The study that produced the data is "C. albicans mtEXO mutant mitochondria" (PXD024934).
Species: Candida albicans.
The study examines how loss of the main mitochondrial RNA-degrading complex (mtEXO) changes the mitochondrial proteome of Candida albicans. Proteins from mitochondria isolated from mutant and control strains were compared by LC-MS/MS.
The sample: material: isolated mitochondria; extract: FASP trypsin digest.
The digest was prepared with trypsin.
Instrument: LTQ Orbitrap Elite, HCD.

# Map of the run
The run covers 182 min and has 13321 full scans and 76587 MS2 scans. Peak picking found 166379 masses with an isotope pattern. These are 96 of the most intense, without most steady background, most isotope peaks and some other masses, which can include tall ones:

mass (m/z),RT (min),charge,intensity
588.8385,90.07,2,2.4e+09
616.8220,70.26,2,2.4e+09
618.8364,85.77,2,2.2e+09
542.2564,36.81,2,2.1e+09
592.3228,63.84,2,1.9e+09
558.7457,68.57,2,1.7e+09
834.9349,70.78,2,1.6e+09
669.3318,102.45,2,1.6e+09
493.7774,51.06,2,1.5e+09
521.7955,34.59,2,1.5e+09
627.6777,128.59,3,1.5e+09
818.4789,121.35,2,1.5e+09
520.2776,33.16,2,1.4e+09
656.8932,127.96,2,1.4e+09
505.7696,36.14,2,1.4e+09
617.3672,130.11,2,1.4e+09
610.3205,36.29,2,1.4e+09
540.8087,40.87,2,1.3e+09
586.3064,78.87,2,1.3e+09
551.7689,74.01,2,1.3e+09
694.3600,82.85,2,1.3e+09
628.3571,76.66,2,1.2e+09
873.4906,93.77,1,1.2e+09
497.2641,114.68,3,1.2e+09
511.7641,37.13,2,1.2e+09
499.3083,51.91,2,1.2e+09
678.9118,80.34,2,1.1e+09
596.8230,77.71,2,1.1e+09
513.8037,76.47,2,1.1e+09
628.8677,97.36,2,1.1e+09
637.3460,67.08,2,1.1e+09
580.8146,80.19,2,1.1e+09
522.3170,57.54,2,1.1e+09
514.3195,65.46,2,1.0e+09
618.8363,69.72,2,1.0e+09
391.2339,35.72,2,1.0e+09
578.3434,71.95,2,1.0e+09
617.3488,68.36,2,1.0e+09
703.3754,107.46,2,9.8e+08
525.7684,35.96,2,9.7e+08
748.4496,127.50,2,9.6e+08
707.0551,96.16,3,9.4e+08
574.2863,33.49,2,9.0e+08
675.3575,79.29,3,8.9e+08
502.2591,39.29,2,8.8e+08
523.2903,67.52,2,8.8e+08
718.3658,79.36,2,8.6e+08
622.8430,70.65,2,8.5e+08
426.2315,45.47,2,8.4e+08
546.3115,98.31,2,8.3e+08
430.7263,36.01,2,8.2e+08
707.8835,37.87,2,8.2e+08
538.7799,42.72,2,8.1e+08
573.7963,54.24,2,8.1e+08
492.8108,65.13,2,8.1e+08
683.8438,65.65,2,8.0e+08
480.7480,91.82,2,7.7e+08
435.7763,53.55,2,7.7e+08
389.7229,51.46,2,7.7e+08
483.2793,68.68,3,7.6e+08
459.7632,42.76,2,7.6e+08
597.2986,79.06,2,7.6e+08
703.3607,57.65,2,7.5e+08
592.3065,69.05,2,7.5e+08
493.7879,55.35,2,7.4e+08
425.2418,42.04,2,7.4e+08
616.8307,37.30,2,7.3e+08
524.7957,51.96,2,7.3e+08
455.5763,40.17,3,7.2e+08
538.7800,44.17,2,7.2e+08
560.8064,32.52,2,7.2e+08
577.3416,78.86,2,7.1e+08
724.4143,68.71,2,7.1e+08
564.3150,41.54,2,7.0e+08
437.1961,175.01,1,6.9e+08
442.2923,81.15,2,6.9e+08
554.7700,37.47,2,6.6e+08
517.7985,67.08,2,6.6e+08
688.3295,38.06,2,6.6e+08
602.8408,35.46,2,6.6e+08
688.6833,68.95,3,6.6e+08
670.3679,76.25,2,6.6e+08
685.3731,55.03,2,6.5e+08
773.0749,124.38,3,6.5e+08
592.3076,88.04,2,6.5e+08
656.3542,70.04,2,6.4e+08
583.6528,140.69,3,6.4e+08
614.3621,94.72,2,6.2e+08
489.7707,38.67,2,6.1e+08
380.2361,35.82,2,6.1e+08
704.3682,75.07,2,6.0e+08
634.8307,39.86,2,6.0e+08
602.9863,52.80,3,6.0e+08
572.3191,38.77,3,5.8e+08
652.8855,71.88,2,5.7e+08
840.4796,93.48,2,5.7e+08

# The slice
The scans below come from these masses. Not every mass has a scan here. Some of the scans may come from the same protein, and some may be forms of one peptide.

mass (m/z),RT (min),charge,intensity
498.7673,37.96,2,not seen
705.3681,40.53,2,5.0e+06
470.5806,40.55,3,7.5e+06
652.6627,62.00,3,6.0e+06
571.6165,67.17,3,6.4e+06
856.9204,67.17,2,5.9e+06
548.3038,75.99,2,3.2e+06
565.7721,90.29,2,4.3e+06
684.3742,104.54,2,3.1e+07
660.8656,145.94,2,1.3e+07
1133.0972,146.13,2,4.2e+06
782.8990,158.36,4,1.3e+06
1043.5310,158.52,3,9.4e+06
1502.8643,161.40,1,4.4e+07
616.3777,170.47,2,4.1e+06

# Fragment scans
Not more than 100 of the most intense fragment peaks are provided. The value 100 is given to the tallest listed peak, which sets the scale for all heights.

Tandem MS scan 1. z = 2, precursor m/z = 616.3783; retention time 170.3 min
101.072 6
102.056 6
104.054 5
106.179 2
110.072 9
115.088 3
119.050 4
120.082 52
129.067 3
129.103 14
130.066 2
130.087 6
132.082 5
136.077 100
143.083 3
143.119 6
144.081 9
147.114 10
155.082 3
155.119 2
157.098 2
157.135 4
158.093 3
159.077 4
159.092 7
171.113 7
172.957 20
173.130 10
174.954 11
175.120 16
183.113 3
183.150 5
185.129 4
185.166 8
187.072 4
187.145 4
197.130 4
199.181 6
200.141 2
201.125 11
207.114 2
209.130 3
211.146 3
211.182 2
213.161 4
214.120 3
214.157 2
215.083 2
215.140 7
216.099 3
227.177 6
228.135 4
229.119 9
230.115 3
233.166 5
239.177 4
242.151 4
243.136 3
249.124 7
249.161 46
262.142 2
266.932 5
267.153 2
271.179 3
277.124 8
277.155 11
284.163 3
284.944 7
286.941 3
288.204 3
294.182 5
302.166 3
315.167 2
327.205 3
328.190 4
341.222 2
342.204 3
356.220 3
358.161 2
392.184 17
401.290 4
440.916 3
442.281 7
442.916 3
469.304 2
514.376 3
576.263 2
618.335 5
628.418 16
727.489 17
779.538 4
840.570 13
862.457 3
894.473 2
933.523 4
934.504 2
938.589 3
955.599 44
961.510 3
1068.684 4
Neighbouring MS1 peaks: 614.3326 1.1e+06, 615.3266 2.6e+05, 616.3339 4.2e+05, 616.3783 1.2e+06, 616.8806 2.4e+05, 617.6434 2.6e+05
Peak identities: {"175.12": "y1 +R", "288.20": "y2 +L", "401.29": "y3 +L", "514.38": "y4 +L", "628.42": "y5 +N", "727.49": "y6 +V", "840.57": "y7 +L", "955.60": "y8 +D", "1068.68": "y9 +L", "277.16": "b2 +YL", "392.18": "b3 +D", "158.09": "y1-NH3", "271.18": "y2-NH3", "249.16": "a2", "185.17": "LV-CO internal", "199.18": "LL-CO internal", "200.14": "NL-CO internal", "201.13": "LD-CO internal", "213.16": "LV internal", "214.12": "VN internal", "227.18": "LL internal", "228.14": "NL internal", "229.12": "LD internal", "327.21": "LVN internal", "328.19": "DLV internal", "341.22": "NLL internal", "342.20": "LDL internal", "136.08": "imm Y"}
Proposed sequence: YLDLVNLLLR
Confidence: 99%
Source protein: DNA mismatch repair protein HSM3 (HSM3, Q59PP0)

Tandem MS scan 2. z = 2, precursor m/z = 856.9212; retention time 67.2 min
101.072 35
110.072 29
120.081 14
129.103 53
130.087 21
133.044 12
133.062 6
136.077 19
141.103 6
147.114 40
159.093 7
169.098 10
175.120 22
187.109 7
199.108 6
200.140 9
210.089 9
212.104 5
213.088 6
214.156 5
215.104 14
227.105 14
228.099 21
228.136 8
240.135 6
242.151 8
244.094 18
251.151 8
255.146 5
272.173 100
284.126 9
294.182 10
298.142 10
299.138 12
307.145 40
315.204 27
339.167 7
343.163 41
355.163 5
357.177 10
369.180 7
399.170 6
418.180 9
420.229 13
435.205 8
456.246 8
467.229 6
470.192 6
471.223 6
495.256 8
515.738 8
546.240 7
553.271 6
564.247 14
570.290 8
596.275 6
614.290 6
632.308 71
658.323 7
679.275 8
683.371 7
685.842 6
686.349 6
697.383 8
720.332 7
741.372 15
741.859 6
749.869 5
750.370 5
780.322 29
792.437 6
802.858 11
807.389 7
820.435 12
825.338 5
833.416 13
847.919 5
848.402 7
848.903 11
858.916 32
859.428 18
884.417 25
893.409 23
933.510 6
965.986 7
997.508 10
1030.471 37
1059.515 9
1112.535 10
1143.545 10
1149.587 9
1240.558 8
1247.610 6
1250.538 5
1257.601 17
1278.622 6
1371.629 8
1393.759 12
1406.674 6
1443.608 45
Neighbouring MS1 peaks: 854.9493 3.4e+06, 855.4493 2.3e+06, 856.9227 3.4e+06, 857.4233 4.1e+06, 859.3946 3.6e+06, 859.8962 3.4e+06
Peak identities: {"147.11": "y1 +K", "307.15": "y2 +C(+57.02)", "435.21": "y3 +Q", "564.25": "y4 +E", "679.28": "y5 +D", "780.32": "y6 +T", "893.41": "y7 +L", "1030.47": "y8 +H", "515.74": "y8^2", "1143.55": "y9 +L", "1257.60": "y10 +N", "685.84": "y11^2 +L", "749.87": "y12^2 +Q", "807.39": "y13^2 +D", "215.10": "b2 +VD", "343.16": "b3 +Q", "456.25": "b4 +L", "570.29": "b5 +N", "683.37": "b6 +L", "820.44": "b7 +H", "933.51": "b8 +L", "1149.59": "b10 +TD", "1278.62": "b11 +E", "129.10": "y1-H2O", "130.09": "y1-NH3", "418.18": "y3-NH3", "546.24": "y4-H2O", "1240.56": "y10-NH3", "553.27": "b5-NH3", "187.11": "a2", "792.44": "a7", "847.92": "precursor-H2O^2", "848.40": "precursor-NH3^2", "357.18": "DQL internal", "467.23": "HLTD internal", "471.22": "DQLN internal", "101.07": "imm Q", "110.07": "imm H", "133.04": "imm C(cam)", "686.35": "y11^2+i", "750.37": "y12^2+i", "848.90": "precursor-NH3^2+i"}
Proposed sequence: VDQLNLHLTDEQC(+57.02)K
Confidence: 99%
Source protein: homocitrate synthase (LYS21, Q59VG1)

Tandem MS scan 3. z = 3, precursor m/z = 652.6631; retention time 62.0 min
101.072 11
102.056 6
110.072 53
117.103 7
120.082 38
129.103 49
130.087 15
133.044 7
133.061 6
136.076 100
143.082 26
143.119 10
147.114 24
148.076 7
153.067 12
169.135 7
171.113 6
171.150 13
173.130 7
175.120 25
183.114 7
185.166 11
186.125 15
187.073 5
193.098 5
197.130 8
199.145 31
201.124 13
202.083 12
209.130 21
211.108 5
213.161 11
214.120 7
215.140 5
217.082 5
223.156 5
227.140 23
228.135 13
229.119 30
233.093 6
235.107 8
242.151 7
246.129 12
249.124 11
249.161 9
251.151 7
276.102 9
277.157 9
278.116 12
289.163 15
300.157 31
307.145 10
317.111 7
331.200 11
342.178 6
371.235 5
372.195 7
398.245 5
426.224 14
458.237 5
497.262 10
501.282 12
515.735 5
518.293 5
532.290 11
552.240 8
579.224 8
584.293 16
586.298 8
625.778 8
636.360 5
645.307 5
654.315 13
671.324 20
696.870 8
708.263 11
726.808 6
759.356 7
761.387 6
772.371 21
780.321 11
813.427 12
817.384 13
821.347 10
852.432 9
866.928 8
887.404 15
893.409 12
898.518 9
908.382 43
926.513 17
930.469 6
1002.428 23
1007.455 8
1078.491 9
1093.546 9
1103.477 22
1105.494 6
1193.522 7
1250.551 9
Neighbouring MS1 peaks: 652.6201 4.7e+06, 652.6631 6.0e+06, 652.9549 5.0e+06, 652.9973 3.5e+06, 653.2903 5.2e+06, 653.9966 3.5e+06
Against scan 2, this peptide measures about 243.14 Da heavier. Shared peaks include scan 2's y1, y2, y6, y7 and y8^2. Shifted by that mass: scan 2's b2 to 458.24 (b4 here), b3 to 586.30 (b5 here), b5 to 813.43 (b7 here), b6 to 926.51 (b8 here).
Peak identities: {"147.11": "y1 +K", "307.15": "y2 +C(+57.02)", "780.32": "y6", "893.41": "y7 +L", "515.74": "y8^2 +H", "458.24": "b4", "586.30": "b5 +Q", "813.43": "b7 +LN", "926.51": "b8 +L", "532.29": "b9^2 +H", "696.87": "b12^2 +LTD", "761.39": "b13^2 +E", "129.10": "y1-H2O", "130.09": "y1-NH3", "898.52": "a8", "101.07": "imm Q", "102.06": "imm E", "110.07": "imm H", "133.04": "imm C(cam)"}
Proposed sequence: SRVDQLNLHLTDEQC(+57.02)K
Confidence: 90%
Source protein: homocitrate synthase (LYS21, Q59VG1)

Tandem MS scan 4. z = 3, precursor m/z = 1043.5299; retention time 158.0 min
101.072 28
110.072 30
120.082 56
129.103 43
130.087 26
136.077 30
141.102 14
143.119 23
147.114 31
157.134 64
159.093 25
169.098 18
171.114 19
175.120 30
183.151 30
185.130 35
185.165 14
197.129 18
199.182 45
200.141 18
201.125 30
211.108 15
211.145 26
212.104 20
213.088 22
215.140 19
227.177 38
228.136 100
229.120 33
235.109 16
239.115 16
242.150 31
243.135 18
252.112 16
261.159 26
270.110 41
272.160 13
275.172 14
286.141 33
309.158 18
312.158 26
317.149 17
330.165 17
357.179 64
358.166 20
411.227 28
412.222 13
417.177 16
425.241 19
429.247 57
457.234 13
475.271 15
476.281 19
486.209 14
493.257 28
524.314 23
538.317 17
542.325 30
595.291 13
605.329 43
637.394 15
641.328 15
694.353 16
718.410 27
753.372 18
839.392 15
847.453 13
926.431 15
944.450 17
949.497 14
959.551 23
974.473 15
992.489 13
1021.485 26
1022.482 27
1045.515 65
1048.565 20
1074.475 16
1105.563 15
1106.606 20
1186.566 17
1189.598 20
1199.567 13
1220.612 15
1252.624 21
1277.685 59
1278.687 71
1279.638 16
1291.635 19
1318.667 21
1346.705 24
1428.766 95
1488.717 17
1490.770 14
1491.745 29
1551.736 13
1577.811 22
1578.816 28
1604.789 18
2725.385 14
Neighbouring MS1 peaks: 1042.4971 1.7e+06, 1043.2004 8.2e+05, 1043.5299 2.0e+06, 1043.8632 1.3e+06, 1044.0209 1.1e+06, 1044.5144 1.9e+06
Peak identities: {"175.12": "y1 +R", "476.28": "y4 +STL", "605.33": "y5 +E", "718.41": "y6 +I", "959.55": "y8 +QL", "1106.61": "y9 +F", "1277.69": "y11 +GN", "1490.77": "y13 +NV", "1577.81": "y14 +S", "242.15": "b2 +IQ", "493.26": "b4 +HN", "753.37": "b6 +PY", "1021.49": "b9 +GPN", "1045.52": "y19-NH3^2", "270.11": "PGD internal", "309.16": "PNP internal", "312.16": "IES-H2O internal", "330.17": "IES internal", "417.18": "PGDF internal", "101.07": "imm Q", "110.07": "imm H", "120.08": "imm F", "136.08": "imm Y", "1022.48": "b9+i", "1278.69": "y11+i", "1578.82": "y14+i"}
Proposed sequence: IQHNPYGPNPGDFLSNVGNFQLIESTLR picked at isotope +1
Confidence: 60%
Lower-ranked matches: IQHNPYGPNPGDFLSN(+0.98)VGNFQLIESTLR (20%); IQHNPYGPN(+0.98)PGDFLSNVGNFQLIESTLR (5%); other (15%)
The extra dalton could be deamidation or an isotope peak.
Source protein: homocitrate synthase (LYS21, Q59VG1)

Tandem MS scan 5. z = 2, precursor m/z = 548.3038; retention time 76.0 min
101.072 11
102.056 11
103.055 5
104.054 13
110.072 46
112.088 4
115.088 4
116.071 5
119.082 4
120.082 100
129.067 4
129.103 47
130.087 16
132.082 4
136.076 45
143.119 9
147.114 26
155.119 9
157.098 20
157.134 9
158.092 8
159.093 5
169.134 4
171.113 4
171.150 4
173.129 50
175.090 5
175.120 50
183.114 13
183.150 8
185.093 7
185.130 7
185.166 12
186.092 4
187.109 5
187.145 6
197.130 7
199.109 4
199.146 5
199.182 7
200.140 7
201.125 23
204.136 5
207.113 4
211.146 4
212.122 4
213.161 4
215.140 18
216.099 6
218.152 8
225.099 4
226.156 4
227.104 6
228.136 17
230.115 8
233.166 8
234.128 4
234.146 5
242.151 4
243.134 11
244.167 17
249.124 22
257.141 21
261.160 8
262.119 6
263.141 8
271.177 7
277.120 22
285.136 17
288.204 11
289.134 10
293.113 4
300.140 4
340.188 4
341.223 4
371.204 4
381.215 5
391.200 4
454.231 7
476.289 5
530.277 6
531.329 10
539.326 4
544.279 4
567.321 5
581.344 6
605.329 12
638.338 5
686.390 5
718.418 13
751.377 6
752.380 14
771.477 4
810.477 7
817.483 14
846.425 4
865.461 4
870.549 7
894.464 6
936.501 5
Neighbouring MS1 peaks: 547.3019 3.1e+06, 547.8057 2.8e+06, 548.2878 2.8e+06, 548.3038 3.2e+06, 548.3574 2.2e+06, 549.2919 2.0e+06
Peak identities: {"175.12": "y1 +R", "288.20": "y2 +L", "476.29": "y4 +ST", "605.33": "y5 +E", "718.42": "y6 +I", "817.48": "y7 +V", "277.12": "b2 +FE", "158.09": "y1-NH3", "271.18": "y2-NH3", "249.12": "a2", "102.06": "imm E", "112.09": "imm R-NH3", "120.08": "imm F"}
Proposed sequence: FEVIESTLR picked at isotope +2
Confidence: 99%
Source protein: a variant or close relative of homocitrate synthase (LYS21, Q59VG1)

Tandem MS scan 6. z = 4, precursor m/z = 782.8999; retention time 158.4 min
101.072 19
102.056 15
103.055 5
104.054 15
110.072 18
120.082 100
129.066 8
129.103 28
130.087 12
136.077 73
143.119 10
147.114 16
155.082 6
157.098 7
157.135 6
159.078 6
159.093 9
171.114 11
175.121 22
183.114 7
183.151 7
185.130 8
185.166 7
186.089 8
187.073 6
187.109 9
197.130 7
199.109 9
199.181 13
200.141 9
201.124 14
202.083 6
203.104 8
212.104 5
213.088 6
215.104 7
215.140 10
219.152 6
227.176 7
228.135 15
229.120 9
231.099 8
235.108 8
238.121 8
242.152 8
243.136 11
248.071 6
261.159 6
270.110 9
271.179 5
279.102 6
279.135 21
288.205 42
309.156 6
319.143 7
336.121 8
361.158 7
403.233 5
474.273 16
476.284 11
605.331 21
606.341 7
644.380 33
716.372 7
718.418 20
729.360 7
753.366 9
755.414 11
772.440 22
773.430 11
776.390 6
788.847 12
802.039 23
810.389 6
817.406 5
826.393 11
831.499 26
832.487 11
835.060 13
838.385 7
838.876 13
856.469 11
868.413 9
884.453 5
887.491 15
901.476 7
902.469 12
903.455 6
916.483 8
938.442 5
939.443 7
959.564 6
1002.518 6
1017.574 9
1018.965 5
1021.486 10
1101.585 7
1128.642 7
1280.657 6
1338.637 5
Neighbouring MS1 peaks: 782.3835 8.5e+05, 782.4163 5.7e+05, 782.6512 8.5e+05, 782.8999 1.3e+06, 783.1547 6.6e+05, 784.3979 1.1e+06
Peak identities: {"175.12": "y1 +R", "288.21": "y2 +L", "476.28": "y4 +ST", "605.33": "y5 +E", "718.42": "y6 +I", "831.50": "y7 +L", "959.56": "y8 +Q", "242.15": "b2 +IQ", "753.37": "b6", "810.39": "b7 +G", "1021.49": "b9 +PN", "271.18": "y2-NH3", "238.12": "b4-H2O^2", "270.11": "PGD internal", "309.16": "PNP internal", "319.14": "GNF internal", "101.07": "imm Q", "102.06": "imm E", "110.07": "imm H", "120.08": "imm F", "136.08": "imm Y"}
Proposed sequence: IQHNPYGPNPGDFLSNVGNFQLIESTLR picked at isotope +1
Confidence: 85%
Lower-ranked matches: other (15%)
Source protein: homocitrate synthase (LYS21, Q59VG1)

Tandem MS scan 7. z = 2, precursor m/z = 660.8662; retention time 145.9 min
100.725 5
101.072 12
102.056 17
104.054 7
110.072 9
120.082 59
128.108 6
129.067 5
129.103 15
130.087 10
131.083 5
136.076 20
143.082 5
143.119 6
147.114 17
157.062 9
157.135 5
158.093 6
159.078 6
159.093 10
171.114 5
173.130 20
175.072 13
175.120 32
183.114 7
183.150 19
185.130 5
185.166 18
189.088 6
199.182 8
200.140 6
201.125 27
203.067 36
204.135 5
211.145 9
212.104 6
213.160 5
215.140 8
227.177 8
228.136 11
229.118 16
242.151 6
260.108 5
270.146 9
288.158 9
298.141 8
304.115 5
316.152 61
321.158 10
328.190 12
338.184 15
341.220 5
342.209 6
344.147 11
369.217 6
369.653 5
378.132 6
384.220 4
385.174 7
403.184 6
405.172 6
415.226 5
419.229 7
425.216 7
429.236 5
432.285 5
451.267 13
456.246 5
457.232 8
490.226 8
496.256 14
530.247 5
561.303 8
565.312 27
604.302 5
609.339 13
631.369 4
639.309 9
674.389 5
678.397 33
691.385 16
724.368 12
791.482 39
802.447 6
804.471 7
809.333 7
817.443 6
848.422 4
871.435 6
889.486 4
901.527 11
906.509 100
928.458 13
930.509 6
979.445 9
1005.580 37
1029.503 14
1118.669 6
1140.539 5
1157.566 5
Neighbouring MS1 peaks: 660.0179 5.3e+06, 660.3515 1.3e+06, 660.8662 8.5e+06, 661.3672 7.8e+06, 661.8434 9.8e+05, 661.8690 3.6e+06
Peak identities: {"175.12": "y1 +R", "338.18": "y2 +Y", "451.27": "y3 +I", "565.31": "y4 +N", "678.40": "y5 +L", "791.48": "y6 +L", "906.51": "y7 +D", "1005.58": "y8 +V", "1118.67": "y9 +L", "203.07": "b2 +SD", "316.15": "b3 +L", "530.25": "b5 +VD", "158.09": "y1-NH3", "321.16": "y2-NH3", "889.49": "y7-NH3", "298.14": "b3-H2O", "175.07": "a2", "288.16": "a3", "328.19": "DLV internal", "341.22": "LLN internal", "456.25": "DLLN internal", "136.08": "imm Y"}
Proposed sequence: SDLVDLLNIYR
Confidence: 70%
Lower-ranked matches: SDIVDLLNIYR (30%)
The I/L forms fit the peaks equally well.
Source protein: homocitrate synthase (LYS21, Q59VG1)

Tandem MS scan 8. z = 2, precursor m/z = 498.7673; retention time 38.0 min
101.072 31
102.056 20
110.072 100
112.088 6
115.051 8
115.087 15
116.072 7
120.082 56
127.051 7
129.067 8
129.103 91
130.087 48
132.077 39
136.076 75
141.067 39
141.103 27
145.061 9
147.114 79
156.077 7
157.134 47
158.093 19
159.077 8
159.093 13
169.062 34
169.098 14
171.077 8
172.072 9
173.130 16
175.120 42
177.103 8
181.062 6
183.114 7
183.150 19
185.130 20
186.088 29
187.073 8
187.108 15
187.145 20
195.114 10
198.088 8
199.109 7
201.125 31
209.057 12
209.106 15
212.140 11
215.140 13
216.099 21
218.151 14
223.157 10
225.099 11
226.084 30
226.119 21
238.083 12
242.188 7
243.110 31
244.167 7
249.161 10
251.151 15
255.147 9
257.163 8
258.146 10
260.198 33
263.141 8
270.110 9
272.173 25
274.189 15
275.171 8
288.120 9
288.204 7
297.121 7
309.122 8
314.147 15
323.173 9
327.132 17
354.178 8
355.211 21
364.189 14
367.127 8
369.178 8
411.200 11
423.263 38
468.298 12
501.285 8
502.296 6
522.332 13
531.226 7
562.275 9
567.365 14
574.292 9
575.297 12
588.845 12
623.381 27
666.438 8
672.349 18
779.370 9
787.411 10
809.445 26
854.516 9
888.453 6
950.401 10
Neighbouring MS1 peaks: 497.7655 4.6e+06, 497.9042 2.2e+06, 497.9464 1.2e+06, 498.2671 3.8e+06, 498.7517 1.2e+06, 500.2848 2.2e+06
Peak identities: no assignments
Proposed sequence: no peptide assigned

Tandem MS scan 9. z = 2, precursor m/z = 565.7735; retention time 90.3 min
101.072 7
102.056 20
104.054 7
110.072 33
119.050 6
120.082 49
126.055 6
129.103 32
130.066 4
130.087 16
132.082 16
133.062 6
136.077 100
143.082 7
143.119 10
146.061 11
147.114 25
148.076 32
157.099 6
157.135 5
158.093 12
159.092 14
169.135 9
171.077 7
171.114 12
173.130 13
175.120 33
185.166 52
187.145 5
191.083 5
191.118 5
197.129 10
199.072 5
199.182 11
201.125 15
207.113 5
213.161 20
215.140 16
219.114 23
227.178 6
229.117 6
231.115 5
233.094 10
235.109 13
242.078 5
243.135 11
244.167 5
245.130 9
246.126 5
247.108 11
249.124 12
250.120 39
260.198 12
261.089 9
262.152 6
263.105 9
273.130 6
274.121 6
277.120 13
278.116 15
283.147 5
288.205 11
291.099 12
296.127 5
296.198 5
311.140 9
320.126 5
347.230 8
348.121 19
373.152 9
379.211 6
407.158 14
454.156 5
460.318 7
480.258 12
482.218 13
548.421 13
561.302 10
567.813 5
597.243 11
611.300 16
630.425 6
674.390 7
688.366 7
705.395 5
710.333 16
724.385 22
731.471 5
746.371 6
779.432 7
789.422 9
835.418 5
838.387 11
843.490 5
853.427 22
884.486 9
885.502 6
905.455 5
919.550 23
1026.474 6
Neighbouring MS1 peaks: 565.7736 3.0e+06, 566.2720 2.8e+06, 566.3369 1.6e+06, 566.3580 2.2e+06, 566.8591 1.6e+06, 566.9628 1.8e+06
Peak identities: {"175.12": "y1 +R", "379.21": "y3 +FG", "480.26": "y4 +T", "611.30": "y5 +M", "724.39": "y6 +L", "853.43": "y7 +E", "278.12": "b2 +NY", "407.16": "b3 +E", "158.09": "y1-NH3", "835.42": "y7-H2O", "261.09": "b2-NH3", "250.12": "a2", "102.06": "imm E", "104.05": "imm M", "120.08": "imm F", "136.08": "imm Y"}
Proposed sequence: NYELMTFGR
Confidence: 99%
Source protein: DNA mismatch repair protein HSM3 (HSM3, Q59PP0)
Likely co-fragmented peptide: IVTSTGILSLK, 2+, precursor 566.36. Ions: y1 147.11, b2 213.16, y2 260.20, y3 347.23, y4 460.32, y6 630.43, y7 731.47, y9 919.55

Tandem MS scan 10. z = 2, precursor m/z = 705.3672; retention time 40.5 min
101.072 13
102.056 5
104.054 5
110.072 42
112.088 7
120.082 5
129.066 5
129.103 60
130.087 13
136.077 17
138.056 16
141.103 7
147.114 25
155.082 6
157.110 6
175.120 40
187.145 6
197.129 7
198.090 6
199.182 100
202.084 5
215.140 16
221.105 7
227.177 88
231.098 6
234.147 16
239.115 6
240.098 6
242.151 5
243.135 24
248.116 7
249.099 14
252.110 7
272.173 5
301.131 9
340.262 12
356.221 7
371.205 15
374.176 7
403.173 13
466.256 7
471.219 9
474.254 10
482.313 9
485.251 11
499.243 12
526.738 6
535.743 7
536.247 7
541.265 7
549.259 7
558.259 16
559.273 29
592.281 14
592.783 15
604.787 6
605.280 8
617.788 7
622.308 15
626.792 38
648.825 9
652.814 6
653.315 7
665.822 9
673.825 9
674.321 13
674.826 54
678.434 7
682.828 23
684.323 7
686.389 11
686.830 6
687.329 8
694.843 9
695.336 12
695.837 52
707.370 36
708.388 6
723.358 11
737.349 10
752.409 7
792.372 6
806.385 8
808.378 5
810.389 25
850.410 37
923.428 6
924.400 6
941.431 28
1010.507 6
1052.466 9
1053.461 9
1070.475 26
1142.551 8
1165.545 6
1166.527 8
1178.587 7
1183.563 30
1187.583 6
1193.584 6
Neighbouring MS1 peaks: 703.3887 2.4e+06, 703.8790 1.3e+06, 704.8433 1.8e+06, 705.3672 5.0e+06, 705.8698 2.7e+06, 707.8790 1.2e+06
Peak identities: {"147.11": "y1 +K", "234.15": "y2 +S", "371.21": "y3 +H", "485.25": "y4 +N", "622.31": "y5 +H", "723.36": "y6 +T", "810.39": "y7 +S", "941.43": "y8 +M", "471.22": "y8^2", "1070.48": "y9 +E", "535.74": "y9^2", "1183.56": "y10 +L", "592.28": "y10^2", "648.83": "y11^2 +L", "227.18": "b2 +LL", "340.26": "b3 +L", "129.10": "y1-H2O", "130.09": "y1-NH3", "605.28": "y5-NH3", "792.37": "y7-H2O", "923.43": "y8-H2O", "924.40": "y8-NH3", "1052.47": "y9-H2O", "526.74": "y9-H2O^2", "1165.55": "y10-H2O", "1166.53": "y10-NH3", "199.18": "a2", "356.22": "LLE internal", "374.18": "LEM internal", "102.06": "imm E", "104.05": "imm M", "110.07": "imm H", "536.25": "y9^2+i", "592.78": "y10^2+i", "1053.46": "y9-H2O+i"}
Proposed sequence: LLLEMSTHNHSK
Confidence: 99%
Source protein: DNA mismatch repair protein HSM3 (HSM3, Q59PP0)

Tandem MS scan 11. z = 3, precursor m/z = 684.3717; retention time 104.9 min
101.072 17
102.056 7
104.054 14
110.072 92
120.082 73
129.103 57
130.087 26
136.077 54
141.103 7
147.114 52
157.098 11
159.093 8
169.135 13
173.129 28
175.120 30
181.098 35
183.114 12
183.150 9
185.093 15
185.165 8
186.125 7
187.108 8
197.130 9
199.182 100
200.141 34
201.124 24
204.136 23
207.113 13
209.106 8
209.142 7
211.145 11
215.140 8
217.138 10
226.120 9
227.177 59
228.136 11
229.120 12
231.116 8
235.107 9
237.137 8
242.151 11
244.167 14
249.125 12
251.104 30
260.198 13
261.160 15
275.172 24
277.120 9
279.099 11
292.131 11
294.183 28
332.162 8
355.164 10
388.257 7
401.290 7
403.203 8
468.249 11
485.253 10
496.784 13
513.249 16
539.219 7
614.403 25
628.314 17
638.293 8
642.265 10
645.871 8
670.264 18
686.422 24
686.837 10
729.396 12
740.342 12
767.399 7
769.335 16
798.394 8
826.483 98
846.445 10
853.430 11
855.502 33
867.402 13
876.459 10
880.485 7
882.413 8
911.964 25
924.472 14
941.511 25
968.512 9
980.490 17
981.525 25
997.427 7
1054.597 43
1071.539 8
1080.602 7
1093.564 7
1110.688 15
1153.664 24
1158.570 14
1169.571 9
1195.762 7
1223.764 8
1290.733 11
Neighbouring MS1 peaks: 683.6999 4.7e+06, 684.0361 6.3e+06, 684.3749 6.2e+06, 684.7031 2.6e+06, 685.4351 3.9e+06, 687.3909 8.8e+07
Peak identities: {"175.12": "y1 +R", "401.29": "y3 +LI", "614.40": "y5 +NV", "826.48": "y7 +PD", "941.51": "y8 +D", "1054.60": "y9 +I", "1153.66": "y10 +V", "1290.73": "y11 +H", "645.87": "y11^2", "846.45": "y15^2", "911.96": "y16^2 +M", "968.51": "y17^2 +L", "227.18": "b2 +IL", "199.18": "a2", "102.06": "imm E", "104.05": "imm M", "110.07": "imm H"}
Proposed sequence: ILMNSEAHVIDPDNVLIR picked at isotope +2
Confidence: 99%
Source protein: DNA mismatch repair protein HSM3 (HSM3, Q59PP0)

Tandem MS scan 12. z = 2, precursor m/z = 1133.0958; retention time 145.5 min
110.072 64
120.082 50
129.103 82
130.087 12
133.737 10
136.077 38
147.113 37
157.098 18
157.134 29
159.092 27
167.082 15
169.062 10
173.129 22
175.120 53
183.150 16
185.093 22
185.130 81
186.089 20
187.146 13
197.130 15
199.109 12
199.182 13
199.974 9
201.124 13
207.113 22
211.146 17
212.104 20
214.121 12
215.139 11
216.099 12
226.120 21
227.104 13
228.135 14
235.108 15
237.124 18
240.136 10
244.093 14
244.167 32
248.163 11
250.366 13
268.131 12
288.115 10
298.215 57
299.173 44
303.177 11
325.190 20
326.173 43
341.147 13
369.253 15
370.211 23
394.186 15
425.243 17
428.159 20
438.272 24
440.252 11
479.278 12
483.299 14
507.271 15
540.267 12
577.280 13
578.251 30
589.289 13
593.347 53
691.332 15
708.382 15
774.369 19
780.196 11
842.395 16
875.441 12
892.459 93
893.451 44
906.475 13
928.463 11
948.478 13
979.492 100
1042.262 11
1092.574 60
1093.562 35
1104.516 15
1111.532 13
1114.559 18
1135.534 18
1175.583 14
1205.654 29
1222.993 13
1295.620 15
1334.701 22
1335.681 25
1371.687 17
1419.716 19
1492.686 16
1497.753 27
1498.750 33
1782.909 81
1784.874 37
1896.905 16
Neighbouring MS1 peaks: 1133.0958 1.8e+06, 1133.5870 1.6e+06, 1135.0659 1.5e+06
Peak identities: {"175.12": "y1 +R", "593.35": "y5", "708.38": "y6 +D", "892.46": "y8 +PS", "979.49": "y9 +S", "1092.57": "y10 +L", "1205.65": "y11 +I", "1334.70": "y12 +E", "1497.75": "y13 +Y", "1782.91": "y16 +PST", "185.13": "b2 +AI", "298.22": "b3 +L", "369.25": "b4 +A", "483.30": "b5 +N", "691.33": "y6-NH3", "875.44": "y8-NH3", "157.13": "a2", "299.17": "LAN internal", "578.25": "PSTYE internal", "120.08": "imm F", "136.08": "imm Y", "1498.75": "y13+i"}
Proposed sequence: AILANPSTYEILSPSDFGLTR
Confidence: 99%
Source protein: homocitrate synthase (LYS21, Q59VG1)

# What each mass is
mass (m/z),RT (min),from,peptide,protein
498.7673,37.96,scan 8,unlabelled,-
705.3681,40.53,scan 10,LLLEMSTHNHSK,HSM3
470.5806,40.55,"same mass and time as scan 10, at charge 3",LLLEMSTHNHSK,HSM3
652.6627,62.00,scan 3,SRVDQLNLHLTDEQC(+57.02)K,LYS21
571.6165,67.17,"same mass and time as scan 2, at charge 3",VDQLNLHLTDEQC(+57.02)K,LYS21
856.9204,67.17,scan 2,VDQLNLHLTDEQC(+57.02)K,LYS21
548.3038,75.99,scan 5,FEVIESTLR picked at isotope +2,a variant or close relative of LYS21
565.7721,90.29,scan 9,NYELMTFGR,HSM3
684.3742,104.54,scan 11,ILMNSEAHVIDPDNVLIR picked at isotope +2,HSM3
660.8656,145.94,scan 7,SDLVDLLNIYR (I or L uncertain),LYS21
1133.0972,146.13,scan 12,AILANPSTYEILSPSDFGLTR,LYS21
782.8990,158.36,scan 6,IQHNPYGPNPGDFLSNVGNFQLIESTLR picked at isotope +1,LYS21
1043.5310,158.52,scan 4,IQHNPYGPNPGDFLSNVGNFQLIESTLR picked at isotope +1 (uncertain),LYS21
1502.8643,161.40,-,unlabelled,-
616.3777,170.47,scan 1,YLDLVNLLLR,HSM3

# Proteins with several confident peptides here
- Scans 1, 9, 10 and 11: 4 peptides of DNA mismatch repair protein HSM3 (HSM3, Q59PP0). These scans cover residues 56-73, 193-202, 381-392 and 448-456 of its 472 residues.
- Scans 2, 3, 4, 5, 6, 7 and 12: 6 peptides of homocitrate synthase (LYS21, Q59VG1) or of its close relatives.